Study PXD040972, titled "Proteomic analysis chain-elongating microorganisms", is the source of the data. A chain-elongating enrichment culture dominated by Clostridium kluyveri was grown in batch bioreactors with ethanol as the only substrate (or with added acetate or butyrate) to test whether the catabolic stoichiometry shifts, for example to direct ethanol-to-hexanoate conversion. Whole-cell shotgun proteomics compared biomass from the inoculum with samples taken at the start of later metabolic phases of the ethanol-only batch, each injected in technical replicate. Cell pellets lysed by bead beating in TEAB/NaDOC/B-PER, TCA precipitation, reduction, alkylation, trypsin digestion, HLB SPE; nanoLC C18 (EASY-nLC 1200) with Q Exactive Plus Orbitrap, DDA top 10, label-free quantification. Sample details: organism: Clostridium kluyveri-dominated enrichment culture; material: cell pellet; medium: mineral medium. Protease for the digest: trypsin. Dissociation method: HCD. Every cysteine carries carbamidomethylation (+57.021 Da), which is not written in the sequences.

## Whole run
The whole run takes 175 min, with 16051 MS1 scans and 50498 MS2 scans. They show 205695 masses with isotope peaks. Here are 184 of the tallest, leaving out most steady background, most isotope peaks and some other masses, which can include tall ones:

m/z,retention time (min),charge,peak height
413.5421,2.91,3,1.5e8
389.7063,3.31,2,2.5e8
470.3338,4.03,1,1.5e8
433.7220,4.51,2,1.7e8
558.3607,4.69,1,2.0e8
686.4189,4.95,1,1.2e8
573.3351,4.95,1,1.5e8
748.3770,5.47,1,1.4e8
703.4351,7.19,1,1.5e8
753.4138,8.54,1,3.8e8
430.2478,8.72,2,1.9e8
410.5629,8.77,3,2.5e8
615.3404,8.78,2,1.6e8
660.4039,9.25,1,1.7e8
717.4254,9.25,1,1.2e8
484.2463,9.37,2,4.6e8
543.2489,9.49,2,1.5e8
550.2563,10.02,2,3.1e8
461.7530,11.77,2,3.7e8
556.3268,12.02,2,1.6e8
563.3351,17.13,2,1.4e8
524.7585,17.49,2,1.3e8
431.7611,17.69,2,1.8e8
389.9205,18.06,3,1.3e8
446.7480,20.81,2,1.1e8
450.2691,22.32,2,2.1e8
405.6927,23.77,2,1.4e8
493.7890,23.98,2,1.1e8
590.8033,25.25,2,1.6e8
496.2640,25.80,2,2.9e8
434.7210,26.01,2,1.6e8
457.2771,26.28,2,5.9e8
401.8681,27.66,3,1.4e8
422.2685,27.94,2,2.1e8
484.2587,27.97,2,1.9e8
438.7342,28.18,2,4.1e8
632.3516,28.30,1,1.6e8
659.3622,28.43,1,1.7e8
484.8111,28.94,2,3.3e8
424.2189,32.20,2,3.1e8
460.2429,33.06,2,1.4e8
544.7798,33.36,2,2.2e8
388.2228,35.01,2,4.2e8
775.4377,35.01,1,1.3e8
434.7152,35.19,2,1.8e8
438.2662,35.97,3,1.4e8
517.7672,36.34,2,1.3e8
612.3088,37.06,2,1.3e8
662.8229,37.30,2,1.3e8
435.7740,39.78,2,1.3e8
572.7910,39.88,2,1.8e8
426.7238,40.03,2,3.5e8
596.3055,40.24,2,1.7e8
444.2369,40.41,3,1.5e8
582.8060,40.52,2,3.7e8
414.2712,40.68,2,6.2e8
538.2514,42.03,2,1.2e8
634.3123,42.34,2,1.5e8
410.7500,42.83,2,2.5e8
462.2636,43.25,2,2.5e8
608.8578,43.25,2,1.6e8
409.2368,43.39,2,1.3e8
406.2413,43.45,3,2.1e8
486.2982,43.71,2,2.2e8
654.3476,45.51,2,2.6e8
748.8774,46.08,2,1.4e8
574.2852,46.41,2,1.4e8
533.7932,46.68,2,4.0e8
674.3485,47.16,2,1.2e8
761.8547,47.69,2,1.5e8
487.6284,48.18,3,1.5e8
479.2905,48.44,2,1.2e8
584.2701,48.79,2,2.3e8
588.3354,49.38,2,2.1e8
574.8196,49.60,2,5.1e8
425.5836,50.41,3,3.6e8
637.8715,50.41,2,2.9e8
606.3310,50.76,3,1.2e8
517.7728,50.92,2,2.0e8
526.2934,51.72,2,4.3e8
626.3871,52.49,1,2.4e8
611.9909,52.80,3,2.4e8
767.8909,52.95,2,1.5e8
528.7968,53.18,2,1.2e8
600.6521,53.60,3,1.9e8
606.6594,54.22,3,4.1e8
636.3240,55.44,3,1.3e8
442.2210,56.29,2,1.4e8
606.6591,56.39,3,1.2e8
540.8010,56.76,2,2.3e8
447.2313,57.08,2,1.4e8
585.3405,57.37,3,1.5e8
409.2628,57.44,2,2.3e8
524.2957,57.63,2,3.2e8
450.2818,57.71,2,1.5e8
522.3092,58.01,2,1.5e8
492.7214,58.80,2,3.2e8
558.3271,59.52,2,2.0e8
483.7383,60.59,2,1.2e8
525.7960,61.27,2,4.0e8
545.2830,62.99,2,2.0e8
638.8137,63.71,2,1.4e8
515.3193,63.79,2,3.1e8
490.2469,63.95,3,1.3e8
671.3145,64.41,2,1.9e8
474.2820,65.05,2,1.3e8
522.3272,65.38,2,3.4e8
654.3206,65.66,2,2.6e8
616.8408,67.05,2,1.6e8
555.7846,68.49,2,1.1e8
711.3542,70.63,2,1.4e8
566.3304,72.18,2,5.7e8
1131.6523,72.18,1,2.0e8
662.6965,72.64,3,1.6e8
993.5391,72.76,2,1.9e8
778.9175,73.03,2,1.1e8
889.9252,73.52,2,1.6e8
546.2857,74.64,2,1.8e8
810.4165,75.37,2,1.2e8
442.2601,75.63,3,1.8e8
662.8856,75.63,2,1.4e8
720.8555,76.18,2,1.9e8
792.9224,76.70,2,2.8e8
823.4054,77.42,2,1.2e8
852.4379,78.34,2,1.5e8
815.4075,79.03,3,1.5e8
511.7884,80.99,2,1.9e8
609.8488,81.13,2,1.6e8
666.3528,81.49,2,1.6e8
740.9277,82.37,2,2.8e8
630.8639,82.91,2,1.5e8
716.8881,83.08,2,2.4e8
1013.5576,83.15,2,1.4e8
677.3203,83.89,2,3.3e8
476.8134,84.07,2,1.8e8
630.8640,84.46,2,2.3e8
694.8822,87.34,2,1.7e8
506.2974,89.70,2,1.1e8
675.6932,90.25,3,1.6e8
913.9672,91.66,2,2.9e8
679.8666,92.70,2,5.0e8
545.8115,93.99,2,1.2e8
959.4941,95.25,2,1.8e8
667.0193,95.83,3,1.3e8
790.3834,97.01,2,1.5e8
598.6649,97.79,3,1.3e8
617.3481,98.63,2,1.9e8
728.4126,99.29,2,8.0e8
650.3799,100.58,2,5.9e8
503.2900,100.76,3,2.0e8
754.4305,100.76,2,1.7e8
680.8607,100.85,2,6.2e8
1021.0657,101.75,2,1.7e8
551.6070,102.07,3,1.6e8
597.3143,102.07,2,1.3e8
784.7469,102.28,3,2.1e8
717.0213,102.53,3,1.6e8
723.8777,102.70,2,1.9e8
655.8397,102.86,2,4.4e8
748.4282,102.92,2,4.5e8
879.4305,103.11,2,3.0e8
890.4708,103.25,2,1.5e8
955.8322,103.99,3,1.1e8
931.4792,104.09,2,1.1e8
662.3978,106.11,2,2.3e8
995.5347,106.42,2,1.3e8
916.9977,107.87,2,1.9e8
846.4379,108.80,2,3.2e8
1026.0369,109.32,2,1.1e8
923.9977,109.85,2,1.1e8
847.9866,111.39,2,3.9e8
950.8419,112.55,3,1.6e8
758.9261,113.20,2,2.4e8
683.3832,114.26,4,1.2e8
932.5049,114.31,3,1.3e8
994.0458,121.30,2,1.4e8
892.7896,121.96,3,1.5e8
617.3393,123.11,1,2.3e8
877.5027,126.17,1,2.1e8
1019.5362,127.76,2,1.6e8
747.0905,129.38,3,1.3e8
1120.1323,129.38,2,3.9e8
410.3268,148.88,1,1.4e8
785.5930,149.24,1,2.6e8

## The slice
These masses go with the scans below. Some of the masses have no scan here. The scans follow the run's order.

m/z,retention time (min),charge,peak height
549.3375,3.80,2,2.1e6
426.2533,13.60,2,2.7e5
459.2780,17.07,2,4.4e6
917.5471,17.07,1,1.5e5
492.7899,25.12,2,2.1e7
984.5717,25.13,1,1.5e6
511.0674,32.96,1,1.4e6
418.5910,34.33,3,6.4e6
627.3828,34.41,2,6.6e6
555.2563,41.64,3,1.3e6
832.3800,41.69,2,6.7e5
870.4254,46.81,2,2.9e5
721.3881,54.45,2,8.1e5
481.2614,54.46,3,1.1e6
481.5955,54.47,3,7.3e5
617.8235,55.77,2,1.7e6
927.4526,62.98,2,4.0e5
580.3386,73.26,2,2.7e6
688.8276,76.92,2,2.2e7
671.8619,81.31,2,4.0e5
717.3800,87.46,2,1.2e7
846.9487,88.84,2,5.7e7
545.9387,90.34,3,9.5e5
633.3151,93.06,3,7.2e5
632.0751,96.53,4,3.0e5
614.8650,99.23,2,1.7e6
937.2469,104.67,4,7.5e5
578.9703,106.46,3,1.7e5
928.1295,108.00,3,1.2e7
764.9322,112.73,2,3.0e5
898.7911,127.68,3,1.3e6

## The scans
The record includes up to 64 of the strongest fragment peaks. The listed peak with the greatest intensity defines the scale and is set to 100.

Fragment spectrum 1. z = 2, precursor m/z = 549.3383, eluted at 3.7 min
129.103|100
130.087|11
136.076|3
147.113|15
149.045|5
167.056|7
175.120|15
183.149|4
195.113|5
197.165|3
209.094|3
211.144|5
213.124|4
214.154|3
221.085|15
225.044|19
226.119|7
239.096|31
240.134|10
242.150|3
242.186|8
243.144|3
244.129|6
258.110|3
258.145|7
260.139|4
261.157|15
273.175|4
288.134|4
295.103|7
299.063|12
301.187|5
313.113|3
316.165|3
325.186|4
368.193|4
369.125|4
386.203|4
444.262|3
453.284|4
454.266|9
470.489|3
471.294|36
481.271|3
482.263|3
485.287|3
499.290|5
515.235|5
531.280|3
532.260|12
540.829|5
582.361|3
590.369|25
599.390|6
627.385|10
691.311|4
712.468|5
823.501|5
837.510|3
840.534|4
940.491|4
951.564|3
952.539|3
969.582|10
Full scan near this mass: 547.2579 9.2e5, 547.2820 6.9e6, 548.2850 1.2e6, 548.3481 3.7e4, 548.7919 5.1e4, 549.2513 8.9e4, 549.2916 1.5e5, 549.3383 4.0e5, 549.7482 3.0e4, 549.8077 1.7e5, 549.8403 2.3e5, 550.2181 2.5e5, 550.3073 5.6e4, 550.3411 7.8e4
Ranking:
1. KEQIKPLNK (0.99)
Peak annotations:
129.103|100 y1-18
130.087|11 y1-17
136.076|3 none
147.113|15 y1
149.045|5 none
167.056|7 none
175.120|15 none
183.149|4 none
195.113|5 none
197.165|3 none
209.094|3 none
211.144|5 none
213.124|4 none
214.154|3 none
221.085|15 none
225.044|19 none
226.119|7 none
239.096|31 none
240.134|10 b2-18
242.150|3 none
242.186|8 none
243.144|3 y2-18
244.129|6 y2-17
258.110|3 none
258.145|7 b2
260.139|4 none
261.157|15 y2
273.175|4 none
288.134|4 none
295.103|7 none
299.063|12 none
301.187|5 none
313.113|3 none
316.165|3 none
325.186|4 PLN internal
368.193|4 b3-18
369.125|4 none
386.203|4 b3
444.262|3 none
453.284|4 y4-18
454.266|9 y4-17
470.489|3 none
471.294|36 y4
481.271|3 b4-18
482.263|3 b4-17
485.287|3 y8^2
499.290|5 b4
515.235|5 none
531.280|3 none
532.260|12 none
540.829|5 precursor-17^2
582.361|3 y5-17
590.369|25 none
599.390|6 y5
627.385|10 b5
691.311|4 none
712.468|5 y6
823.501|5 y7-17
837.510|3 b7
840.534|4 y7
940.491|4 none
951.564|3 b8
952.539|3 y8-17
969.582|10 y8

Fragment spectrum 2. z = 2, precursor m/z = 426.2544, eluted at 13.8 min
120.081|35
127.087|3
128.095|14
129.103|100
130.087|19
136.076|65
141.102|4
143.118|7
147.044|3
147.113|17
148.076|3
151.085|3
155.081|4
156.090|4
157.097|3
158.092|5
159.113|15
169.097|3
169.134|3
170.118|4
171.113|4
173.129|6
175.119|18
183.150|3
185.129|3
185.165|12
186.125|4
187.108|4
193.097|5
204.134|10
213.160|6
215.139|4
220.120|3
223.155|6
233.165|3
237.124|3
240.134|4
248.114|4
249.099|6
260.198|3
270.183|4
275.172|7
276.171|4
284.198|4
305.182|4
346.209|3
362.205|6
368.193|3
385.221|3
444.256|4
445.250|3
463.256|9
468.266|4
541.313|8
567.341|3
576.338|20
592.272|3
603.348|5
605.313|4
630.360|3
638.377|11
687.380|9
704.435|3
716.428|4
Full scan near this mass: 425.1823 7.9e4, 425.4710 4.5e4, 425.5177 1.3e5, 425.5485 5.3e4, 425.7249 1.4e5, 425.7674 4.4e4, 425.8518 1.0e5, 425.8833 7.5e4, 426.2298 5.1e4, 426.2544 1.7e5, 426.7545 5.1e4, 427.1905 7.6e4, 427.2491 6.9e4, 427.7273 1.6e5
Ranking:
1. FKLTGTGK (0.99)
Peak annotations:
120.081|35 immonium F
127.087|3 none
128.095|14 none
129.103|100 y1-18
130.087|19 y1-17
136.076|65 none
141.102|4 none
143.118|7 none
147.044|3 none
147.113|17 y1
148.076|3 none
151.085|3 none
155.081|4 none
156.090|4 none
157.097|3 none
158.092|5 none
159.113|15 none
169.097|3 none
169.134|3 none
170.118|4 none
171.113|4 none
173.129|6 none
175.119|18 none
183.150|3 none
185.129|3 none
185.165|12 none
186.125|4 y2-18
187.108|4 y2-17
193.097|5 none
204.134|10 y2
213.160|6 none
215.139|4 none
220.120|3 none
223.155|6 none
233.165|3 none
237.124|3 none
240.134|4 none
248.114|4 none
249.099|6 none
260.198|3 none
270.183|4 none
275.172|7 none
276.171|4 b2
284.198|4 none
305.182|4 y3
346.209|3 none
362.205|6 y4
368.193|3 none
385.221|3 none
444.256|4 none
445.250|3 none
463.256|9 y5
468.266|4 none
541.313|8 none
567.341|3 none
576.338|20 y6
592.272|3 none
603.348|5 none
605.313|4 none
630.360|3 b6-18
638.377|11 none
687.380|9 b7-18
704.435|3 y7
716.428|4 none

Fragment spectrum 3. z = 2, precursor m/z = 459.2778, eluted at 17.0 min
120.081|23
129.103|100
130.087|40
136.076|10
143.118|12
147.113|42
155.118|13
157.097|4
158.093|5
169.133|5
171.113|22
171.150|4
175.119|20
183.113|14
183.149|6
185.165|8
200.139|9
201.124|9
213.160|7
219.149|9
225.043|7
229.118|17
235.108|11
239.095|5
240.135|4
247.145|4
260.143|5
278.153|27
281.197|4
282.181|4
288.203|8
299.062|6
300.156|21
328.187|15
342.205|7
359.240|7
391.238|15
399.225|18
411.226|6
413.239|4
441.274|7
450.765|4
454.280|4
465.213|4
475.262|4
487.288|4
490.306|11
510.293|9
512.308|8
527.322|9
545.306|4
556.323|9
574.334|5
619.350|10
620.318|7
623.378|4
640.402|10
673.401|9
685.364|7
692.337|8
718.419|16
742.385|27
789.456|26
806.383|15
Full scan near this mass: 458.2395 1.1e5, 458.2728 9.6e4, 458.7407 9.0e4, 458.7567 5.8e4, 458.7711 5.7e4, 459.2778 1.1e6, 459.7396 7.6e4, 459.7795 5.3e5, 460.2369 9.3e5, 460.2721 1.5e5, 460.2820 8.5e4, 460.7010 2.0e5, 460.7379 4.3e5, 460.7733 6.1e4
Ranking:
1. KAVEVLMK (0.99)
Peak annotations:
120.081|23 none
129.103|100 y1-18
130.087|40 y1-17
136.076|10 none
143.118|12 none
147.113|42 y1
155.118|13 none
157.097|4 none
158.093|5 none
169.133|5 none
171.113|22 none
171.150|4 none
175.119|20 none
183.113|14 b2-17
183.149|6 none
185.165|8 none
200.139|9 b2
201.124|9 none
213.160|7 none
219.149|9 none
225.043|7 none
229.118|17 none
235.108|11 none
239.095|5 none
240.135|4 none
247.145|4 none
260.143|5 y2-18
278.153|27 y2
281.197|4 b3-18
282.181|4 b3-17
288.203|8 none
299.062|6 none
300.156|21 AVE internal
328.187|15 VEV internal
342.205|7 EVL internal
359.240|7 none
391.238|15 y3
399.225|18 AVEV internal
411.226|6 b4-17
413.239|4 none
441.274|7 VEVL internal
450.765|4 precursor-17^2
454.280|4 none
465.213|4 none
475.262|4 none
487.288|4 none
490.306|11 y4
510.293|9 b5-17
512.308|8 none
527.322|9 b5
545.306|4 none
556.323|9 none
574.334|5 none
619.350|10 y5
620.318|7 none
623.378|4 b6-17
640.402|10 b6
673.401|9 none
685.364|7 none
692.337|8 none
718.419|16 y6
742.385|27 none
789.456|26 y7
806.383|15 none

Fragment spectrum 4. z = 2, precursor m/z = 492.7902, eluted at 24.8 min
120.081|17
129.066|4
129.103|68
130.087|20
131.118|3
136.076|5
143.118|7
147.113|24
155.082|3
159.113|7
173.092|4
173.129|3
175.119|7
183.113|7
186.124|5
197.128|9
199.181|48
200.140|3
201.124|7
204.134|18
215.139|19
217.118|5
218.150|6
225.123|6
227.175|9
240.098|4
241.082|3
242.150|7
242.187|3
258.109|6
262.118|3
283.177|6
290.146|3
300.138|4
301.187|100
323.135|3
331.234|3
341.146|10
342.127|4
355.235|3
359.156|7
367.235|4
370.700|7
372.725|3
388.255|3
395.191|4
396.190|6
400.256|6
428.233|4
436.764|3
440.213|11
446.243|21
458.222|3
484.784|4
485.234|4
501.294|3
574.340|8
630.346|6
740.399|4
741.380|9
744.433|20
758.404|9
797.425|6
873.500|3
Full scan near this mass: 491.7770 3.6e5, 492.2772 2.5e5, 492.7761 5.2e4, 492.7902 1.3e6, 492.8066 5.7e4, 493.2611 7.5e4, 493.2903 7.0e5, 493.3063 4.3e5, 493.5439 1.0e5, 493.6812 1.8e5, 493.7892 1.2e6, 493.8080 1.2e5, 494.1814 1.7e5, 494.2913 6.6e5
Ranking:
1. IIQETVPGK (0.99)
Peak annotations:
120.081|17 none
129.066|4 none
129.103|68 y1-18
130.087|20 y1-17
131.118|3 none
136.076|5 none
143.118|7 none
147.113|24 y1
155.082|3 PG internal
159.113|7 none
173.092|4 none
173.129|3 TV-28 internal
175.119|7 none
183.113|7 TV-18 internal
186.124|5 y2-18
197.128|9 VP internal
199.181|48 a2
200.140|3 none
201.124|7 TV internal
204.134|18 y2
215.139|19 none
217.118|5 none
218.150|6 none
225.123|6 none
227.175|9 b2
240.098|4 QE-18 internal
241.082|3 none
242.150|7 y5-18^2
242.187|3 none
258.109|6 QE internal
262.118|3 none
283.177|6 y3-18
290.146|3 none
300.138|4 none
301.187|100 y3
323.135|3 none
331.234|3 none
341.146|10 QET-18 internal
342.127|4 none
355.235|3 b3
359.156|7 QET internal
367.235|4 none
370.700|7 y7-18^2
372.725|3 none
388.255|3 none
395.191|4 none
396.190|6 none
400.256|6 y4
428.233|4 none
436.764|3 none
440.213|11 none
446.243|21 none
458.222|3 QETV internal
484.784|4 none
485.234|4 none
501.294|3 none
574.340|8 none
630.346|6 y6
740.399|4 y7-18
741.380|9 y7-17
744.433|20 none
758.404|9 y7
797.425|6 none
873.500|3 none

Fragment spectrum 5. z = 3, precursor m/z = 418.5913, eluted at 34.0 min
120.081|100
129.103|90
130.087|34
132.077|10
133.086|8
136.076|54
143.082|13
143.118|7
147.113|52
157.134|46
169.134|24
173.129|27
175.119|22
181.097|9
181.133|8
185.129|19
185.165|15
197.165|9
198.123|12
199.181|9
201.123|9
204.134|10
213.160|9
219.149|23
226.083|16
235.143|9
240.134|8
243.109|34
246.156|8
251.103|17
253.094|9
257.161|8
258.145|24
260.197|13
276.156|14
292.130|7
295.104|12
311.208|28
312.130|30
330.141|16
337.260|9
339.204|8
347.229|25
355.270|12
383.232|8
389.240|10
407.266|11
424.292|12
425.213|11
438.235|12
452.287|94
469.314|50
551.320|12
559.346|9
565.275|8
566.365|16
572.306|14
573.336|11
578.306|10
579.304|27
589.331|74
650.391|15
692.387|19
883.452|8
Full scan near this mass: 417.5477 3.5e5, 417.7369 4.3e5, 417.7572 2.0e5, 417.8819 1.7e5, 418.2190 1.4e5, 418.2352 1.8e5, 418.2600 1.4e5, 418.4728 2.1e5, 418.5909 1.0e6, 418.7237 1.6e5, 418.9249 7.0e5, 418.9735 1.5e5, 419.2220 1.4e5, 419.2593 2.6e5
Ranking:
1. KLINPVNQSIK (0.99)
Peak annotations:
120.081|100 none
129.103|90 y1-18
130.087|34 y1-17
132.077|10 none
133.086|8 none
136.076|54 none
143.082|13 none
143.118|7 none
147.113|52 y1
157.134|46 none
169.134|24 b3-18^2
173.129|27 none
175.119|22 none
181.097|9 none
181.133|8 none
185.129|19 none
185.165|15 none
197.165|9 none
198.123|12 none
199.181|9 none
201.123|9 none
204.134|10 none
213.160|9 none
219.149|23 none
226.083|16 none
235.143|9 none
240.134|8 none
243.109|34 none
246.156|8 none
251.103|17 none
253.094|9 none
257.161|8 none
258.145|24 none
260.197|13 y2
276.156|14 none
292.130|7 none
295.104|12 none
311.208|28 none
312.130|30 NQS-18 internal
330.141|16 NQS internal
337.260|9 b3-18
339.204|8 none
347.229|25 y3
355.270|12 b3
383.232|8 none
389.240|10 none
407.266|11 none
424.292|12 none
425.213|11 NPVN internal
438.235|12 none
452.287|94 b4-17
469.314|50 b4
551.320|12 none
559.346|9 none
565.275|8 none
566.365|16 b5
572.306|14 y5-17
573.336|11 none
578.306|10 none
579.304|27 none
589.331|74 y5
650.391|15 none
692.387|19 none
883.452|8 none

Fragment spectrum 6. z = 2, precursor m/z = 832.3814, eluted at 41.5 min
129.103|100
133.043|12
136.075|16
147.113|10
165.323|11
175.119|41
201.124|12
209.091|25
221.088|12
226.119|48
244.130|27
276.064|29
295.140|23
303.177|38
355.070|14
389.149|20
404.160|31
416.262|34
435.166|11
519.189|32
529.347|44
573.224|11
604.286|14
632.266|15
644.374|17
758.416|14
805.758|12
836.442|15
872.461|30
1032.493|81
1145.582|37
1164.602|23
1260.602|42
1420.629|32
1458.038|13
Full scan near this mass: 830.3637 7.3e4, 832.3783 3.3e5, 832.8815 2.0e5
Ranking:
1. DKCDICNNDIIQR (0.99)
Peak annotations:
129.103|100 none
133.043|12 immonium C(cam)
136.075|16 none
147.113|10 none
165.323|11 none
175.119|41 y1
201.124|12 none
209.091|25 none
221.088|12 none
226.119|48 b2-18
244.130|27 b2
276.064|29 CD internal
295.140|23 none
303.177|38 y2
355.070|14 none
389.149|20 CDI internal
404.160|31 b3
416.262|34 y3
435.166|11 none
519.189|32 b4
529.347|44 y4
573.224|11 none
604.286|14 none
632.266|15 b5
644.374|17 y5
758.416|14 y6
805.758|12 none
836.442|15 none
872.461|30 y7
1032.493|81 y8
1145.582|37 y9
1164.602|23 none
1260.602|42 y10
1420.629|32 y11
1458.038|13 none

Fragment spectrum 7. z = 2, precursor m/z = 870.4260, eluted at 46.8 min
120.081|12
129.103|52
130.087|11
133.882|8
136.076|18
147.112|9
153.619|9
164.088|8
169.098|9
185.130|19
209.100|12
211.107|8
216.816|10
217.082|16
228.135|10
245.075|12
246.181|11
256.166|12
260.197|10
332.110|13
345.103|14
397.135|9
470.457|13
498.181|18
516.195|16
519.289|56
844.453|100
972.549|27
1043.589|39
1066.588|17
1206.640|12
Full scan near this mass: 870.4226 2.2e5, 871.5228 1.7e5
Ranking:
1. DESTTYAKPIDSGLSR (0.90)
Peak annotations:
120.081|12 none
129.103|52 none
130.087|11 none
133.882|8 none
136.076|18 immonium Y
147.112|9 none
153.619|9 none
164.088|8 none
169.098|9 none
185.130|19 none
209.100|12 none
211.107|8 none
216.816|10 none
217.082|16 a2
228.135|10 none
245.075|12 b2
246.181|11 none
256.166|12 none
260.197|10 none
332.110|13 b3
345.103|14 none
397.135|9 none
470.457|13 none
498.181|18 none
516.195|16 b5-18
519.289|56 y5
844.453|100 y8
972.549|27 y9
1043.589|39 y10
1066.588|17 none
1206.640|12 y11

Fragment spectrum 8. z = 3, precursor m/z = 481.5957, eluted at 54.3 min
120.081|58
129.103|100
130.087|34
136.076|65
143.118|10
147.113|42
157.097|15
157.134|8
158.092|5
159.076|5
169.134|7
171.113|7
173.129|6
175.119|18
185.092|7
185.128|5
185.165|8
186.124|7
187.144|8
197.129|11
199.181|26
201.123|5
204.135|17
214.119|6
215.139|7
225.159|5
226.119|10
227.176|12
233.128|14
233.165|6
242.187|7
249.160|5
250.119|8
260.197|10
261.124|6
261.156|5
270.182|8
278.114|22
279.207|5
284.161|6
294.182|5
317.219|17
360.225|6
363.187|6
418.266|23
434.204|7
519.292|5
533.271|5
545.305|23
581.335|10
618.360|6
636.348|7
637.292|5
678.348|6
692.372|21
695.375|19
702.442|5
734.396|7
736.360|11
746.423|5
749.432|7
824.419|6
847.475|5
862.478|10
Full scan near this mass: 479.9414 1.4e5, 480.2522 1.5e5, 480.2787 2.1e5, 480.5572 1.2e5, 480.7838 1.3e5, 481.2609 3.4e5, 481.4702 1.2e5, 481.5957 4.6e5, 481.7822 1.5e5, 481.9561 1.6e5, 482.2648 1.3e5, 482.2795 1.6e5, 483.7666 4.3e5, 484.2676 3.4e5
Ranking:
1. IKYNVENYTGLK selected as M+1 (0.99)
Peak annotations:
120.081|58 none
129.103|100 y1-18
130.087|34 y1-17
136.076|65 immonium Y
143.118|10 none
147.113|42 y1
157.097|15 none
157.134|8 none
158.092|5 none
159.076|5 none
169.134|7 none
171.113|7 none
173.129|6 none
175.119|18 none
185.092|7 none
185.128|5 none
185.165|8 none
186.124|7 none
187.144|8 none
197.129|11 none
199.181|26 none
201.123|5 y4-17^2
204.135|17 none
214.119|6 none
215.139|7 none
225.159|5 b2-17
226.119|10 none
227.176|12 none
233.128|14 none
233.165|6 none
242.187|7 b2
249.160|5 none
250.119|8 none
260.197|10 y2
261.124|6 none
261.156|5 none
270.182|8 none
278.114|22 none
279.207|5 none
284.161|6 none
294.182|5 none
317.219|17 y3
360.225|6 none
363.187|6 none
418.266|23 y4
434.204|7 none
519.292|5 b4
533.271|5 none
545.305|23 none
581.335|10 y5
618.360|6 b5
636.348|7 none
637.292|5 none
678.348|6 y6-17
692.372|21 none
695.375|19 y6
702.442|5 none
734.396|7 none
736.360|11 none
746.423|5 none
749.432|7 none
824.419|6 y7
847.475|5 none
862.478|10 none

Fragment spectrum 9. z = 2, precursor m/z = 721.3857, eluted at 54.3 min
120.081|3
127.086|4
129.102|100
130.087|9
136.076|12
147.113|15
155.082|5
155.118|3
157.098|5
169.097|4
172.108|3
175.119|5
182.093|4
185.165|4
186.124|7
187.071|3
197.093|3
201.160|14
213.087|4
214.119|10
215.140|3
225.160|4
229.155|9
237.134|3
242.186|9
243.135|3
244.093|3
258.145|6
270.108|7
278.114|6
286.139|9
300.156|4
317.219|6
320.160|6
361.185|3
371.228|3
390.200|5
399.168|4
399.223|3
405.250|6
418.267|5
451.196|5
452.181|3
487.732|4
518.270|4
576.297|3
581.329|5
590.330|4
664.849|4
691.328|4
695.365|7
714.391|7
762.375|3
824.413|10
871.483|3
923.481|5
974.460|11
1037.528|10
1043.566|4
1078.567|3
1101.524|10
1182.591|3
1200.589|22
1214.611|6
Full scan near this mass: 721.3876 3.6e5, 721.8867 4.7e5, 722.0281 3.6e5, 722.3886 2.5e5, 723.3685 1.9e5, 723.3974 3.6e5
Ranking:
1. IKYNVENYTGLK (0.99)
Peak annotations:
120.081|3 none
127.086|4 none
129.102|100 y1-18
130.087|9 y1-17
136.076|12 immonium Y
147.113|15 y1
155.082|5 none
155.118|3 none
157.098|5 none
169.097|4 none
172.108|3 none
175.119|5 none
182.093|4 none
185.165|4 none
186.124|7 none
187.071|3 none
197.093|3 none
201.160|14 none
213.087|4 none
214.119|10 none
215.140|3 none
225.160|4 b2-17
229.155|9 none
237.134|3 none
242.186|9 b2
243.135|3 none
244.093|3 none
258.145|6 none
270.108|7 none
278.114|6 none
286.139|9 none
300.156|4 none
317.219|6 y3
320.160|6 none
361.185|3 none
371.228|3 none
390.200|5 none
399.168|4 none
399.223|3 none
405.250|6 b3
418.267|5 y4
451.196|5 none
452.181|3 none
487.732|4 none
518.270|4 none
576.297|3 none
581.329|5 y5
590.330|4 none
664.849|4 y11^2
691.328|4 none
695.365|7 y6
714.391|7 none
762.375|3 none
824.413|10 y7
871.483|3 none
923.481|5 y8
974.460|11 none
1037.528|10 y9
1043.566|4 none
1078.567|3 none
1101.524|10 none
1182.591|3 none
1200.589|22 y10
1214.611|6 none

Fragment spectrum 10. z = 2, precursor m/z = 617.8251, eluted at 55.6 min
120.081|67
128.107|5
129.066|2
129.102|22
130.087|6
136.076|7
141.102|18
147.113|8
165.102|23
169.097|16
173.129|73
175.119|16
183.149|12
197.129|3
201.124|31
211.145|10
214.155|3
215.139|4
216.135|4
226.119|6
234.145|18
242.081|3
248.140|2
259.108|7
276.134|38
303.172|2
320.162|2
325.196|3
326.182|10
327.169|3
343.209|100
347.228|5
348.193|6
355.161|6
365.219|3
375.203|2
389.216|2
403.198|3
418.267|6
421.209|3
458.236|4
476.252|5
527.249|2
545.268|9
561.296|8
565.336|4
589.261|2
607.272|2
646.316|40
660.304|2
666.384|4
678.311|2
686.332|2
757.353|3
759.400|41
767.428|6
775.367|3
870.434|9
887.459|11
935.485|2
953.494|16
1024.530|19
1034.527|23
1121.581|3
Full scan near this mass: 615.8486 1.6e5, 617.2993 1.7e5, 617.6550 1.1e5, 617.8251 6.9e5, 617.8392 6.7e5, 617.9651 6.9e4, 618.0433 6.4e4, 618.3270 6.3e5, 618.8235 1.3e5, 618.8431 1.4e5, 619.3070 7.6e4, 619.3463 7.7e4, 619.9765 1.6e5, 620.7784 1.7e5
Ranking:
1. TVFQITSDPAR (0.99)
Peak annotations:
120.081|67 immonium F
128.107|5 none
129.066|2 none
129.102|22 none
130.087|6 none
136.076|7 none
141.102|18 PA-28 internal
147.113|8 none
165.102|23 none
169.097|16 PA internal
173.129|73 a2
175.119|16 y1
183.149|12 none
197.129|3 IT-18 internal
201.124|31 b2
211.145|10 none
214.155|3 none
215.139|4 IT internal
216.135|4 none
226.119|6 none
234.145|18 none
242.081|3 none
248.140|2 FQ-28 internal
259.108|7 none
276.134|38 FQ internal
303.172|2 none
320.162|2 none
325.196|3 y3-18
326.182|10 y3-17
327.169|3 none
343.209|100 y3
347.228|5 none
348.193|6 b3
355.161|6 none
365.219|3 none
375.203|2 VFQ internal
389.216|2 FQI internal
403.198|3 none
418.267|6 none
421.209|3 none
458.236|4 y4
476.252|5 b4
527.249|2 none
545.268|9 y5
561.296|8 none
565.336|4 none
589.261|2 none
607.272|2 none
646.316|40 y6
660.304|2 none
666.384|4 none
678.311|2 none
686.332|2 none
757.353|3 none
759.400|41 y7
767.428|6 none
775.367|3 none
870.434|9 y8-17
887.459|11 y8
935.485|2 none
953.494|16 none
1024.530|19 none
1034.527|23 y9
1121.581|3 none

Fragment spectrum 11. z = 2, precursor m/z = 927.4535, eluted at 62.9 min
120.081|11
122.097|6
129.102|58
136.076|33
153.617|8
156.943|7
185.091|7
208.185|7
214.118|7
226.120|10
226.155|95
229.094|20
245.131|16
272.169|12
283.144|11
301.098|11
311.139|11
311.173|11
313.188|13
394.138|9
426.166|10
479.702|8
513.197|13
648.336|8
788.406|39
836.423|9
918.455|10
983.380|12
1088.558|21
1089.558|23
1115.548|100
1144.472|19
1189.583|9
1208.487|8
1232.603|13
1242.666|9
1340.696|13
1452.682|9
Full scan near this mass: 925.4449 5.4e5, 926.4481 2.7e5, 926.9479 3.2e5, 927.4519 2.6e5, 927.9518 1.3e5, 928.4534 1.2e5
Ranking:
1. YFDSPKPTEPSFANPR selected as M+1 (0.85)
Peak annotations:
120.081|11 immonium F
122.097|6 none
129.102|58 none
136.076|33 immonium Y
153.617|8 none
156.943|7 none
185.091|7 none
208.185|7 none
214.118|7 none
226.120|10 none
226.155|95 none
229.094|20 none
245.131|16 none
272.169|12 y2
283.144|11 a2
301.098|11 none
311.139|11 b2
311.173|11 none
313.188|13 SPK internal
394.138|9 none
426.166|10 b3
479.702|8 none
513.197|13 b4
648.336|8 none
788.406|39 y7
836.423|9 none
918.455|10 none
983.380|12 none
1088.558|21 none
1089.558|23 none
1115.548|100 y10
1144.472|19 none
1189.583|9 none
1208.487|8 none
1232.603|13 none
1242.666|9 none
1340.696|13 y12
1452.682|9 none

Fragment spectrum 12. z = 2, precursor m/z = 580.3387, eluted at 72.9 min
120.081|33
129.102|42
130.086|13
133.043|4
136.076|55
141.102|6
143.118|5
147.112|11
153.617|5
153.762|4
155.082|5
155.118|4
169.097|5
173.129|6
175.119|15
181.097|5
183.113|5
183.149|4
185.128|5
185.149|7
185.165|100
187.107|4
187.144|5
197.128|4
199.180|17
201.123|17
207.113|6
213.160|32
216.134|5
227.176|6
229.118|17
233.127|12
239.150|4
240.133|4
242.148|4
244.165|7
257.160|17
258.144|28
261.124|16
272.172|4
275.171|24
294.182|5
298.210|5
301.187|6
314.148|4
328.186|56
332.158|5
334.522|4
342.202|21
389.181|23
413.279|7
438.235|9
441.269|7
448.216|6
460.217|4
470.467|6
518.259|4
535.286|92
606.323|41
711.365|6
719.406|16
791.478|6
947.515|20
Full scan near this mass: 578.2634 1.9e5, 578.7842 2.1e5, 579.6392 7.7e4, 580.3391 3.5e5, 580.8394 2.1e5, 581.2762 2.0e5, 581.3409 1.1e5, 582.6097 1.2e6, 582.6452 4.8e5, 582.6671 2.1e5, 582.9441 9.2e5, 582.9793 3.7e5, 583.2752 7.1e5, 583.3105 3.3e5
Ranking:
1. VIDLIAPYQK (0.99)
Peak annotations:
120.081|33 none
129.102|42 y1-18
130.086|13 y1-17
133.043|4 none
136.076|55 immonium Y
141.102|6 AP-28 internal
143.118|5 none
147.112|11 y1
153.617|5 none
153.762|4 none
155.082|5 none
155.118|4 none
169.097|5 AP internal
173.129|6 none
175.119|15 none
181.097|5 none
183.113|5 none
183.149|4 none
185.128|5 IA internal
185.149|7 none
185.165|100 a2
187.107|4 none
187.144|5 none
197.128|4 none
199.180|17 LI-28 internal
201.123|17 ID-28 internal
207.113|6 none
213.160|32 b2
216.134|5 none
227.176|6 LI internal
229.118|17 ID internal
233.127|12 PY-28 internal
239.150|4 none
240.133|4 none
242.148|4 none
244.165|7 none
257.160|17 y2-18
258.144|28 y2-17
261.124|16 PY internal
272.172|4 none
275.171|24 y2
294.182|5 none
298.210|5 LIA internal
301.187|6 none
314.148|4 none
328.186|56 b3
332.158|5 APY internal
334.522|4 none
342.202|21 IDL internal
389.181|23 PYQ internal
413.279|7 none
438.235|9 y3
441.269|7 b4
448.216|6 none
460.217|4 APYQ internal
470.467|6 none
518.259|4 y4-17
535.286|92 y4
606.323|41 y5
711.365|6 none
719.406|16 y6
791.478|6 none
947.515|20 y8

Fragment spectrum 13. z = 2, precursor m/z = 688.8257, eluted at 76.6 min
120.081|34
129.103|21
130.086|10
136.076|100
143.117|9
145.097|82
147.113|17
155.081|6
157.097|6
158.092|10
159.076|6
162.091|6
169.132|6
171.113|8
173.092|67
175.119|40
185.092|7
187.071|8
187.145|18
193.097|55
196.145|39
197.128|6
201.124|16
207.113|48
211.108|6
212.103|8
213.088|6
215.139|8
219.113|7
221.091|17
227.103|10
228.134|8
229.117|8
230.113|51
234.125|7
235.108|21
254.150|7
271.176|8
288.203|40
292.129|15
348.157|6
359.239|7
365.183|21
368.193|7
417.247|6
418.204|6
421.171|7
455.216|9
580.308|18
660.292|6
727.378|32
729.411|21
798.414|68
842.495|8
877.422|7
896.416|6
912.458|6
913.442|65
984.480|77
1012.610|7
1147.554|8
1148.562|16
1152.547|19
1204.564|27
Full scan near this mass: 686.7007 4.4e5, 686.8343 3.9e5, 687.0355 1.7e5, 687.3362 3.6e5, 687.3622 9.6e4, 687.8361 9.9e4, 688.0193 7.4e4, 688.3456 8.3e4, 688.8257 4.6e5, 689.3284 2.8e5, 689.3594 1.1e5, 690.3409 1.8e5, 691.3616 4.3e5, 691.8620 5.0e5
Ranking:
1. TAGYAN(deam)AFYEIR (0.99)
Peak annotations:
120.081|34 immonium F
129.103|21 none
130.086|10 none
136.076|100 immonium Y
143.117|9 none
145.097|82 a2
147.113|17 none
155.081|6 b2-18
157.097|6 none
158.092|10 y1-17
159.076|6 AN(deam)-28 internal
162.091|6 none
169.132|6 none
171.113|8 none
173.092|67 b2
175.119|40 y1
185.092|7 none
187.071|8 AN(deam) internal
187.145|18 none
193.097|55 GY-28 internal
196.145|39 none
197.128|6 none
201.124|16 none
207.113|48 YA-28 internal
211.108|6 none
212.103|8 b3-18
213.088|6 none
215.139|8 none
219.113|7 AF internal
221.091|17 GY internal
227.103|10 none
228.134|8 none
229.117|8 none
230.113|51 b3
234.125|7 none
235.108|21 YA internal
254.150|7 none
271.176|8 y2-17
288.203|40 y2
292.129|15 AGY internal
348.157|6 none
359.239|7 none
365.183|21 none
368.193|7 none
417.247|6 y3
418.204|6 none
421.171|7 YAN(deam)A internal
455.216|9 none
580.308|18 y4
660.292|6 none
727.378|32 y5
729.411|21 none
798.414|68 y6
842.495|8 none
877.422|7 none
896.416|6 y7-17
912.458|6 none
913.442|65 y7
984.480|77 y8
1012.610|7 none
1147.554|8 none
1148.562|16 none
1152.547|19 none
1204.564|27 y10

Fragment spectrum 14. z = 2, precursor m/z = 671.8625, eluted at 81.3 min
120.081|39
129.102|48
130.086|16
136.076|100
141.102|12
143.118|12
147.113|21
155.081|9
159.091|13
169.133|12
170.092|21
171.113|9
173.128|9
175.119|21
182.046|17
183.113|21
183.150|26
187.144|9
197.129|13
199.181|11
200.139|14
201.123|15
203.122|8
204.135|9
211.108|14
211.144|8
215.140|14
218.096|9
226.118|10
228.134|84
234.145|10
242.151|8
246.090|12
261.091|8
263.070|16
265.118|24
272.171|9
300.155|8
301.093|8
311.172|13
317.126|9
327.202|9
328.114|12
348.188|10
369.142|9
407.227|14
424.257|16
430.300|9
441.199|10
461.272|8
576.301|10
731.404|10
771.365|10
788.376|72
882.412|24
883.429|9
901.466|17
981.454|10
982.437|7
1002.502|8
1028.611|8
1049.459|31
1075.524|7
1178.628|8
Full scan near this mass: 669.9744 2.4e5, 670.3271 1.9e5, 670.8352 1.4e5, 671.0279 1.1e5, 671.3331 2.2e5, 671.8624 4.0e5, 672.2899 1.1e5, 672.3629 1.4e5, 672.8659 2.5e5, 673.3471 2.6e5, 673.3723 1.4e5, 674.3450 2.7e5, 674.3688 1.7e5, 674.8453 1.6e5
Ranking:
1. LNITIPDDLNSK (0.99)
Peak annotations:
120.081|39 none
129.102|48 y1-18
130.086|16 y1-17
136.076|100 none
141.102|12 none
143.118|12 none
147.113|21 y1
155.081|9 none
159.091|13 none
169.133|12 none
170.092|21 none
171.113|9 none
173.128|9 none
175.119|21 none
182.046|17 none
183.113|21 none
183.150|26 none
187.144|9 none
197.129|13 none
199.181|11 none
200.139|14 a2
201.123|15 none
203.122|8 none
204.135|9 none
211.108|14 b2-17
211.144|8 none
215.140|14 none
218.096|9 none
226.118|10 none
228.134|84 b2
234.145|10 y2
242.151|8 none
246.090|12 none
261.091|8 none
263.070|16 none
265.118|24 none
272.171|9 none
300.155|8 none
301.093|8 none
311.172|13 none
317.126|9 none
327.202|9 none
328.114|12 PDD internal
348.188|10 y3
369.142|9 none
407.227|14 none
424.257|16 b4-18
430.300|9 none
441.199|10 IPDD internal
461.272|8 y4
576.301|10 y5
731.404|10 none
771.365|10 none
788.376|72 y7
882.412|24 none
883.429|9 none
901.466|17 y8
981.454|10 none
982.437|7 none
1002.502|8 y9
1028.611|8 none
1049.459|31 none
1075.524|7 none
1178.628|8 none

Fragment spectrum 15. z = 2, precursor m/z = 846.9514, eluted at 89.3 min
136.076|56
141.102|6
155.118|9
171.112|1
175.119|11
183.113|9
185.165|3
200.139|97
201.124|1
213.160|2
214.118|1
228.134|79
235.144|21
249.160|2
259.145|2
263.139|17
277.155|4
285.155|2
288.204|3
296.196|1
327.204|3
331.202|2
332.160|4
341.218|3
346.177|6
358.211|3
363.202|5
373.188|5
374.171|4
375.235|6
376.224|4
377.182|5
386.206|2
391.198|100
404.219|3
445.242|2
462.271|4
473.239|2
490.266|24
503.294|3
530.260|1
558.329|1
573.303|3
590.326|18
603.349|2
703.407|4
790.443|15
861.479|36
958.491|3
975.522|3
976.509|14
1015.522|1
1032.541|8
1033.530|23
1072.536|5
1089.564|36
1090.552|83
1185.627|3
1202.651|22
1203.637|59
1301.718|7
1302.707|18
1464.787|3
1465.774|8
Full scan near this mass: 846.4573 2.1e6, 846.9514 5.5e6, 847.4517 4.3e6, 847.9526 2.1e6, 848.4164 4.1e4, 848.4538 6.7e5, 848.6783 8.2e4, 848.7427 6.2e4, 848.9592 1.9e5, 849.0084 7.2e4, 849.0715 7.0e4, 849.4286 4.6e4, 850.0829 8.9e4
Ranking:
1. NIYVIGGN(deam)ASISQSIR (0.98)
Peak annotations:
136.076|56 immonium Y
141.102|6 none
155.118|9 none
171.112|1 IG internal
175.119|11 y1
183.113|9 SI-18 internal
185.165|3 VI-28 internal
200.139|97 a2
201.124|1 SI internal
213.160|2 VI internal
214.118|1 none
228.134|79 b2
235.144|21 YV-28 internal
249.160|2 IY-28 internal
259.145|2 none
263.139|17 YV internal
277.155|4 IY internal
285.155|2 none
288.204|3 y2
296.196|1 none
327.204|3 VIGG internal
331.202|2 none
332.160|4 none
341.218|3 none
346.177|6 none
358.211|3 y3-17
363.202|5 a3
373.188|5 b3-18
374.171|4 b3-17
375.235|6 y3
376.224|4 IYV internal
377.182|5 none
386.206|2 none
391.198|100 b3
404.219|3 none
445.242|2 none
462.271|4 a4
473.239|2 b4-17
490.266|24 b4
503.294|3 y4
530.260|1 none
558.329|1 none
573.303|3 y5-17
590.326|18 y5
603.349|2 b5
703.407|4 y6
790.443|15 y7
861.479|36 y8
958.491|3 y9-18
975.522|3 none
976.509|14 y9
1015.522|1 y10-18
1032.541|8 none
1033.530|23 y10
1072.536|5 y11-18
1089.564|36 none
1090.552|83 y11
1185.627|3 y12-18
1202.651|22 none
1203.637|59 y12
1301.718|7 none
1302.707|18 y13
1464.787|3 none
1465.774|8 y14

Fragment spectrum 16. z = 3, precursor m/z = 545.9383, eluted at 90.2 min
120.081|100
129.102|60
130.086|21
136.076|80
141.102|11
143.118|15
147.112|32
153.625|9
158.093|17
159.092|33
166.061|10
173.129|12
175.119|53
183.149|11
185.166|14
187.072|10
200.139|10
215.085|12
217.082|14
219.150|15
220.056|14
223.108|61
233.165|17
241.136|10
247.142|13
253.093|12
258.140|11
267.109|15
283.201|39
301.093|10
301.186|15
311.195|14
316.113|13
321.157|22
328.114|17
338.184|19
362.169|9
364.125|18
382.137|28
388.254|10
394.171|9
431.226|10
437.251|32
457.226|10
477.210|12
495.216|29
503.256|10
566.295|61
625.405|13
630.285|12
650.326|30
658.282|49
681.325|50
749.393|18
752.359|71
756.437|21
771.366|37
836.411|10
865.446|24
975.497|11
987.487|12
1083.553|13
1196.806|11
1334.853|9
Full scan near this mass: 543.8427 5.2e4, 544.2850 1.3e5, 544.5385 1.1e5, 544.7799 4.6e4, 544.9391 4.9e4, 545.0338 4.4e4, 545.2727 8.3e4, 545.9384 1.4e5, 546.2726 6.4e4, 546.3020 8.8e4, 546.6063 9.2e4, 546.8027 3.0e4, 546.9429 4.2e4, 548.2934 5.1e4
Ranking:
1. EHDLYLIADEVYR (0.99)
Peak annotations:
120.081|100 none
129.102|60 none
130.086|21 none
136.076|80 immonium Y
141.102|11 none
143.118|15 none
147.112|32 none
153.625|9 none
158.093|17 y1-17
159.092|33 none
166.061|10 none
173.129|12 none
175.119|53 y1
183.149|11 none
185.166|14 none
187.072|10 AD internal
200.139|10 none
215.085|12 none
217.082|14 none
219.150|15 none
220.056|14 none
223.108|61 none
233.165|17 none
241.136|10 none
247.142|13 none
253.093|12 HD internal
258.140|11 none
267.109|15 b2
283.201|39 none
301.093|10 none
301.186|15 none
311.195|14 none
316.113|13 ADE internal
321.157|22 y2-17
328.114|17 none
338.184|19 y2
362.169|9 none
364.125|18 b3-18
382.137|28 b3
388.254|10 none
394.171|9 none
431.226|10 none
437.251|32 y3
457.226|10 none
477.210|12 b4-18
495.216|29 b4
503.256|10 none
566.295|61 y4
625.405|13 none
630.285|12 a5
650.326|30 none
658.282|49 b5
681.325|50 y5
749.393|18 none
752.359|71 y6
756.437|21 none
771.366|37 b6
836.411|10 none
865.446|24 y7
975.497|11 none
987.487|12 none
1083.553|13 none
1196.806|11 none
1334.853|9 none

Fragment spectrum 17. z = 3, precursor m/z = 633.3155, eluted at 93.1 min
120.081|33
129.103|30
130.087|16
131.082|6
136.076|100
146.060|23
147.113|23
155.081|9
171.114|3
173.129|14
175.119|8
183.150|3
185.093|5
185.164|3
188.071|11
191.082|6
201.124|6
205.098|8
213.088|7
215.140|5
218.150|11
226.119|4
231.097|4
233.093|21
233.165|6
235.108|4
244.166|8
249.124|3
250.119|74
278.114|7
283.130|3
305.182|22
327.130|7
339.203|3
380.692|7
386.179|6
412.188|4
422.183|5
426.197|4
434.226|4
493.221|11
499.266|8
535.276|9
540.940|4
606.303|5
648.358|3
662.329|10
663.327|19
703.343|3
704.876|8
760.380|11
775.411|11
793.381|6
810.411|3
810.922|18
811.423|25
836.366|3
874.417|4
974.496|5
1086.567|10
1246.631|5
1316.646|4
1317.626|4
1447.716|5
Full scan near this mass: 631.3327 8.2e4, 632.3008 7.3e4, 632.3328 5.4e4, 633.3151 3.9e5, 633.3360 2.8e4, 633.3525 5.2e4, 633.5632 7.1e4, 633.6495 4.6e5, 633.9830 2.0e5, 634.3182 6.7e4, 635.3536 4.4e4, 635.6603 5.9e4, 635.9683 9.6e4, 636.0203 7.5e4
Ranking:
1. NYPDNVIRDYITESAK (0.99)
Peak annotations:
120.081|33 none
129.103|30 y1-18
130.087|16 y1-17
131.082|6 none
136.076|100 immonium Y
146.060|23 none
147.113|23 y1
155.081|9 none
171.114|3 none
173.129|14 none
175.119|8 none
183.150|3 none
185.093|5 PD-28 internal
185.164|3 none
188.071|11 none
191.082|6 none
201.124|6 y2-17
205.098|8 none
213.088|7 PD internal
215.140|5 IT internal
218.150|11 y2
226.119|4 none
231.097|4 TE internal
233.093|21 none
233.165|6 none
235.108|4 none
244.166|8 none
249.124|3 none
250.119|74 a2
278.114|7 b2
283.130|3 none
305.182|22 y3
327.130|7 PDN internal
339.203|3 none
380.692|7 none
386.179|6 none
412.188|4 none
422.183|5 none
426.197|4 PDNV internal
434.226|4 y4
493.221|11 none
499.266|8 none
535.276|9 y5
540.940|4 none
606.303|5 none
648.358|3 y6
662.329|10 none
663.327|19 none
703.343|3 none
704.876|8 y12^2
760.380|11 none
775.411|11 none
793.381|6 none
810.411|3 none
810.922|18 y14^2
811.423|25 y7
836.366|3 none
874.417|4 none
974.496|5 none
1086.567|10 none
1246.631|5 none
1316.646|4 none
1317.626|4 none
1447.716|5 none

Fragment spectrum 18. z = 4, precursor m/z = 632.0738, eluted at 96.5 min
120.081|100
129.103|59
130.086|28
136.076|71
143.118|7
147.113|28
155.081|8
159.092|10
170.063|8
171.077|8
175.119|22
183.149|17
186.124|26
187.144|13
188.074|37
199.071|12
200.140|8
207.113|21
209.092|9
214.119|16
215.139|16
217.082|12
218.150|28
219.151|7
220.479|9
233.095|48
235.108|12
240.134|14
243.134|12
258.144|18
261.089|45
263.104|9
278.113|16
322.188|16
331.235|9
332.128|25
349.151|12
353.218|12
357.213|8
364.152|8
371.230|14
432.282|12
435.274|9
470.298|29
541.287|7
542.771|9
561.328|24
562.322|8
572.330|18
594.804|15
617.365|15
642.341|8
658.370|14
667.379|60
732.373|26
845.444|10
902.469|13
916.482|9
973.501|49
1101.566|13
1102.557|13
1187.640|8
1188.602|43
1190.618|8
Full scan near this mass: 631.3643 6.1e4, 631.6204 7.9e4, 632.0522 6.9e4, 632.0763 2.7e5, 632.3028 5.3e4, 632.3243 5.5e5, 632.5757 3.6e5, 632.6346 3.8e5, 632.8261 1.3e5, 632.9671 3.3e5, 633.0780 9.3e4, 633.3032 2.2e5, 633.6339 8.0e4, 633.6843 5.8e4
Ranking: unidentified

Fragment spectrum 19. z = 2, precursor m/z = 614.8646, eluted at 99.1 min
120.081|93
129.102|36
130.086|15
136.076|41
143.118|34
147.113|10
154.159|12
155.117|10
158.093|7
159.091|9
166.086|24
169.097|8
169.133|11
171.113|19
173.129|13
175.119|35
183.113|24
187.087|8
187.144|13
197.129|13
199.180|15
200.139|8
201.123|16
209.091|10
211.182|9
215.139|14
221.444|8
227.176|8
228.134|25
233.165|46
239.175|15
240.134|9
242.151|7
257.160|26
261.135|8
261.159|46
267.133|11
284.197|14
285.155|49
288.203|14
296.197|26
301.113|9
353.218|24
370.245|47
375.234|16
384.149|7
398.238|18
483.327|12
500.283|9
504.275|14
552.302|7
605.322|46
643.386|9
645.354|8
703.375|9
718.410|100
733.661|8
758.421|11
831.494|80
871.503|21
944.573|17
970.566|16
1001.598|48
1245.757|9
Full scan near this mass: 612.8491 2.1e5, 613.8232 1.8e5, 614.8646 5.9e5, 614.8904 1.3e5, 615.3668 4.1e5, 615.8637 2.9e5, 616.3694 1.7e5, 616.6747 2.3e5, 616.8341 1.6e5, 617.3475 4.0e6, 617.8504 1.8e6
Ranking:
1. GGIGLIITEVTR (0.99)
Peak annotations:
120.081|93 none
129.102|36 none
130.086|15 none
136.076|41 none
143.118|34 none
147.113|10 none
154.159|12 none
155.117|10 none
158.093|7 y1-17
159.091|9 none
166.086|24 none
169.097|8 none
169.133|11 none
171.113|19 none
173.129|13 none
175.119|35 y1
183.113|24 none
187.087|8 none
187.144|13 none
197.129|13 none
199.180|15 none
200.139|8 a3
201.123|16 none
209.091|10 none
211.182|9 none
215.139|14 none
221.444|8 none
227.176|8 none
228.134|25 b3
233.165|46 none
239.175|15 none
240.134|9 none
242.151|7 none
257.160|26 a4
261.135|8 none
261.159|46 none
267.133|11 none
284.197|14 IGL internal
285.155|49 b4
288.203|14 none
296.197|26 none
301.113|9 none
353.218|24 none
370.245|47 a5
375.234|16 y3
384.149|7 none
398.238|18 b5
483.327|12 none
500.283|9 none
504.275|14 y4
552.302|7 none
605.322|46 y5
643.386|9 none
645.354|8 none
703.375|9 none
718.410|100 y6
733.661|8 none
758.421|11 none
831.494|80 y7
871.503|21 none
944.573|17 y8
970.566|16 none
1001.598|48 y9
1245.757|9 none

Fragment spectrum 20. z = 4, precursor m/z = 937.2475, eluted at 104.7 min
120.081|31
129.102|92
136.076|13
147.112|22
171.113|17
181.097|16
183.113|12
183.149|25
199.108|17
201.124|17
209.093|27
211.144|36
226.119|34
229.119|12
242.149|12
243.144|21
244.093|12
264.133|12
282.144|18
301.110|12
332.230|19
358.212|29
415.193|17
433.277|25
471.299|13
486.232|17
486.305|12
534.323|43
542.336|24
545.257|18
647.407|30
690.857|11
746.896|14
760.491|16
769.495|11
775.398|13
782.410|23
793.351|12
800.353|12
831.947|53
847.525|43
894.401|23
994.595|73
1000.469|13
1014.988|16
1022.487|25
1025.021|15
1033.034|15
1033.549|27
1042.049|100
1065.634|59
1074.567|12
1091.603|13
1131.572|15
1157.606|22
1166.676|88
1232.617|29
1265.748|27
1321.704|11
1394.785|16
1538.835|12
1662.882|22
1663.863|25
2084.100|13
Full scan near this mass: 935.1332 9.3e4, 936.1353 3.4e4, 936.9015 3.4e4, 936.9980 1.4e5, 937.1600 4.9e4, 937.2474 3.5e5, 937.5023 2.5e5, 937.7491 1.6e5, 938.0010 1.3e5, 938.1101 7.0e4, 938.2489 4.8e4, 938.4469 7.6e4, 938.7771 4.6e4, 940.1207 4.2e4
Ranking:
1. NKGDASGYTKPLFIAVPTTSGTGSE(me)VTSFSIITTGVK (0.30)
Peak annotations:
120.081|31 immonium F
129.102|92 y1-18
136.076|13 immonium Y
147.112|22 y1
171.113|17 none
181.097|16 none
183.113|12 none
183.149|25 none
199.108|17 none
201.124|17 none
209.093|27 none
211.144|36 none
226.119|34 b2-17
229.119|12 none
242.149|12 none
243.144|21 b2
244.093|12 GDA internal
264.133|12 none
282.144|18 none
301.110|12 none
332.230|19 none
358.212|29 PLF internal
415.193|17 b4
433.277|25 none
471.299|13 PLFI internal
486.232|17 b5
486.305|12 KPLF internal
534.323|43 none
542.336|24 PLFIA internal
545.257|18 PTTSGT internal
647.407|30 none
690.857|11 none
746.896|14 b14^2
760.491|16 none
769.495|11 none
775.398|13 none
782.410|23 b15^2
793.351|12 b8
800.353|12 none
831.947|53 b16^2
847.525|43 none
894.401|23 b9
994.595|73 none
1000.469|13 none
1014.988|16 none
1022.487|25 b10
1025.021|15 b20^2
1033.034|15 none
1033.549|27 y21-18^2
1042.049|100 none
1065.634|59 none
1074.567|12 none
1091.603|13 none
1131.572|15 none
1157.606|22 none
1166.676|88 none
1232.617|29 b12
1265.748|27 none
1321.704|11 none
1394.785|16 none
1538.835|12 none
1662.882|22 b16
1663.863|25 none
2084.100|13 y21

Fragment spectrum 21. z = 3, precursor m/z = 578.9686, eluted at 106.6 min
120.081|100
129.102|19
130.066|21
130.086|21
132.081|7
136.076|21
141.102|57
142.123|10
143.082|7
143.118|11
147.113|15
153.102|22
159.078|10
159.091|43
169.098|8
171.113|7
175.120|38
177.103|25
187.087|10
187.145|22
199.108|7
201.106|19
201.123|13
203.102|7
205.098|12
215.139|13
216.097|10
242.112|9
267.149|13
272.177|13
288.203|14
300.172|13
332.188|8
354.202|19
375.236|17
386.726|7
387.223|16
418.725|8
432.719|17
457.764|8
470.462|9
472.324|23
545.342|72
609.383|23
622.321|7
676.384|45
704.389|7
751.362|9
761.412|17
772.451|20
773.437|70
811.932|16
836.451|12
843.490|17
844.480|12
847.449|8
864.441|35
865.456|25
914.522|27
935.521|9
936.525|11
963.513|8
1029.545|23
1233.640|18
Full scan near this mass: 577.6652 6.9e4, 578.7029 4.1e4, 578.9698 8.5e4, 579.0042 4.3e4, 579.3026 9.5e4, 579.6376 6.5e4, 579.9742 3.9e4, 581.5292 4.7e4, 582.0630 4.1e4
Ranking:
1. IWTTGFDAAYHAILR (0.99)
Peak annotations:
120.081|100 immonium F
129.102|19 none
130.066|21 none
130.086|21 none
132.081|7 none
136.076|21 immonium Y
141.102|57 none
142.123|10 none
143.082|7 none
143.118|11 none
147.113|15 none
153.102|22 none
159.078|10 none
159.091|43 immonium W
169.098|8 none
171.113|7 none
175.120|38 y1
177.103|25 none
187.087|10 none
187.145|22 none
199.108|7 none
201.106|19 none
201.123|13 none
203.102|7 none
205.098|12 none
215.139|13 none
216.097|10 none
242.112|9 none
267.149|13 none
272.177|13 a2
288.203|14 y2
300.172|13 b2
332.188|8 none
354.202|19 none
375.236|17 none
386.726|7 y6^2
387.223|16 none
418.725|8 none
432.719|17 none
457.764|8 y8^2
470.462|9 none
472.324|23 y4
545.342|72 none
609.383|23 y5
622.321|7 none
676.384|45 none
704.389|7 none
751.362|9 none
761.412|17 none
772.451|20 y6
773.437|70 none
811.932|16 none
836.451|12 none
843.490|17 y7
844.480|12 none
847.449|8 none
864.441|35 none
865.456|25 none
914.522|27 y8
935.521|9 none
936.525|11 none
963.513|8 none
1029.545|23 y9
1233.640|18 y11

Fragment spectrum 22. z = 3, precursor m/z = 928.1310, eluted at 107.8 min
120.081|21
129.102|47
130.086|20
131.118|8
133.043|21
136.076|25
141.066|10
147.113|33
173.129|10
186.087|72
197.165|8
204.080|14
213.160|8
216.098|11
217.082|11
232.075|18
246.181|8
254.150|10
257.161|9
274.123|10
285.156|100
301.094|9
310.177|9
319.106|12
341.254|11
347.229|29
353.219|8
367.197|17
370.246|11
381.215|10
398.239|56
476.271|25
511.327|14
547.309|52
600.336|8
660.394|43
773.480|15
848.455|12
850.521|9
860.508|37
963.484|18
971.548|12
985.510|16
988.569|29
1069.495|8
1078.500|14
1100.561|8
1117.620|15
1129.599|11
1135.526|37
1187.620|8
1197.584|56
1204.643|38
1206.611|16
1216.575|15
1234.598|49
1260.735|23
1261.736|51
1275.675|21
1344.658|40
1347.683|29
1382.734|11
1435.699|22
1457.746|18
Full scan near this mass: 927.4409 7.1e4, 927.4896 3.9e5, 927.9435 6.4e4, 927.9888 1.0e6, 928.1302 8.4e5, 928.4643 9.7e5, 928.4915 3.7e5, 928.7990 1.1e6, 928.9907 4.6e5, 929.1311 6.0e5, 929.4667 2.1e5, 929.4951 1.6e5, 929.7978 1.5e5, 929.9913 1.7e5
Ranking:
1. KVIGSDTFDN(deam)GVICASEQSIIAETVK (0.99)
Peak annotations:
120.081|21 immonium F
129.102|47 y1-18
130.086|20 y1-17
131.118|8 none
133.043|21 immonium C(cam)
136.076|25 none
141.066|10 none
147.113|33 y1
173.129|10 none
186.087|72 none
197.165|8 none
204.080|14 CA-28 internal
213.160|8 VI internal
216.098|11 QS internal
217.082|11 DT internal
232.075|18 CA internal
246.181|8 y2
254.150|10 none
257.161|9 none
274.123|10 IC internal
285.156|100 none
301.094|9 CAS-18 internal
310.177|9 none
319.106|12 CAS internal
341.254|11 b3
347.229|29 y3
353.219|8 none
367.197|17 none
370.246|11 none
381.215|10 none
398.239|56 none
476.271|25 y4
511.327|14 none
547.309|52 y5
600.336|8 b6
660.394|43 y6
773.480|15 y7
848.455|12 b8
850.521|9 none
860.508|37 y8
963.484|18 b9
971.548|12 y9-17
985.510|16 none
988.569|29 y9
1069.495|8 none
1078.500|14 b10
1100.561|8 none
1117.620|15 y10
1129.599|11 none
1135.526|37 b11
1187.620|8 y11-17
1197.584|56 none
1204.643|38 y11
1206.611|16 none
1216.575|15 b12-18
1234.598|49 b12
1260.735|23 none
1261.736|51 none
1275.675|21 y12
1344.658|40 none
1347.683|29 b13
1382.734|11 none
1435.699|22 y13
1457.746|18 none

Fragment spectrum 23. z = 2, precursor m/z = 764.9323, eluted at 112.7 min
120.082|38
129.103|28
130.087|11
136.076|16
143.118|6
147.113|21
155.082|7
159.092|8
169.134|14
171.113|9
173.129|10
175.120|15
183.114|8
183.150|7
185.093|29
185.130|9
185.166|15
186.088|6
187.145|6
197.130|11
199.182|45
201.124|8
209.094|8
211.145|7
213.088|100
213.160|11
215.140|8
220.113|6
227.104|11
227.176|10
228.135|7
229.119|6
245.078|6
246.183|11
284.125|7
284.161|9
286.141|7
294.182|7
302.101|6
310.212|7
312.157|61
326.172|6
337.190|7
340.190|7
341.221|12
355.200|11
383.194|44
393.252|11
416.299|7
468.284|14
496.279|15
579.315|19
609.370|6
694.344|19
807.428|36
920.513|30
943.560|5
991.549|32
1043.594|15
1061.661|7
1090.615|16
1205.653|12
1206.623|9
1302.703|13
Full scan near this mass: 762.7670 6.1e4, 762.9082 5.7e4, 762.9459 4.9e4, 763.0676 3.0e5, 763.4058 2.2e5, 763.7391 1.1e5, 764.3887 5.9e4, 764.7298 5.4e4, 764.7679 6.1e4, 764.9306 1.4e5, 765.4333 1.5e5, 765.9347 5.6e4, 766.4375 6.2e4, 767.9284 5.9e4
Ranking:
1. LIPDVAILDADFVK (0.99)
Peak annotations:
120.082|38 immonium F
129.103|28 y1-18
130.087|11 y1-17
136.076|16 none
143.118|6 none
147.113|21 y1
155.082|7 none
159.092|8 none
169.134|14 none
171.113|9 none
173.129|10 none
175.120|15 none
183.114|8 none
183.150|7 none
185.093|29 none
185.130|9 none
185.166|15 none
186.088|6 none
187.145|6 none
197.130|11 none
199.182|45 a2
201.124|8 none
209.094|8 none
211.145|7 none
213.088|100 none
213.160|11 none
215.140|8 none
220.113|6 none
227.104|11 none
227.176|10 b2
228.135|7 none
229.119|6 none
245.078|6 none
246.183|11 y2
284.125|7 none
284.161|9 none
286.141|7 DVA internal
294.182|7 none
302.101|6 DAD internal
310.212|7 none
312.157|61 PDV internal
326.172|6 IPD internal
337.190|7 none
340.190|7 none
341.221|12 none
355.200|11 none
383.194|44 PDVA internal
393.252|11 y3
416.299|7 none
468.284|14 none
496.279|15 y9^2
579.315|19 y5
609.370|6 b6
694.344|19 y6
807.428|36 y7
920.513|30 y8
943.560|5 none
991.549|32 y9
1043.594|15 none
1061.661|7 none
1090.615|16 y10
1205.653|12 y11
1206.623|9 none
1302.703|13 y12

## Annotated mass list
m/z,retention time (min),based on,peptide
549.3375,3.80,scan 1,KEQIKPLNK
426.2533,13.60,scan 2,FKLTGTGK
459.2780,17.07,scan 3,KAVEVLMK
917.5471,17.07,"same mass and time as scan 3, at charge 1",KAVEVLMK
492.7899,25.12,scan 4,IIQETVPGK
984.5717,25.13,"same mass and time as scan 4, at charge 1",IIQETVPGK
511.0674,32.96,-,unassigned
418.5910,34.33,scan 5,KLINPVNQSIK
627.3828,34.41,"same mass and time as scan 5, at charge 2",KLINPVNQSIK
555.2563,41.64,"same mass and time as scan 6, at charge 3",DKCDICNNDIIQR
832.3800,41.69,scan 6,DKCDICNNDIIQR
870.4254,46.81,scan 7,DESTTYAKPIDSGLSR
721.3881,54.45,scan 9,IKYNVENYTGLK
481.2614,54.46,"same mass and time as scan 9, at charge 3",IKYNVENYTGLK
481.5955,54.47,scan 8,IKYNVENYTGLK selected as M+1
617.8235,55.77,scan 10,TVFQITSDPAR
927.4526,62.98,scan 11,YFDSPKPTEPSFANPR selected as M+1
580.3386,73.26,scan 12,VIDLIAPYQK
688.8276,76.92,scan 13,TAGYAN(deam)AFYEIR
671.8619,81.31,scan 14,LNITIPDDLNSK
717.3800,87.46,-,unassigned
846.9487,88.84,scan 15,NIYVIGGN(deam)ASISQSIR
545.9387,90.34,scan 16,EHDLYLIADEVYR
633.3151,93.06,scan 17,NYPDNVIRDYITESAK
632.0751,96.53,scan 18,unassigned
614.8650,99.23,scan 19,GGIGLIITEVTR
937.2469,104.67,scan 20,NKGDASGYTKPLFIAVPTTSGTGSE(me)VTSFSIITTGVK (only a guess)
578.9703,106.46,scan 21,IWTTGFDAAYHAILR
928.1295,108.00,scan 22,KVIGSDTFDN(deam)GVICASEQSIIAETVK
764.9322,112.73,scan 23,LIPDVAILDADFVK
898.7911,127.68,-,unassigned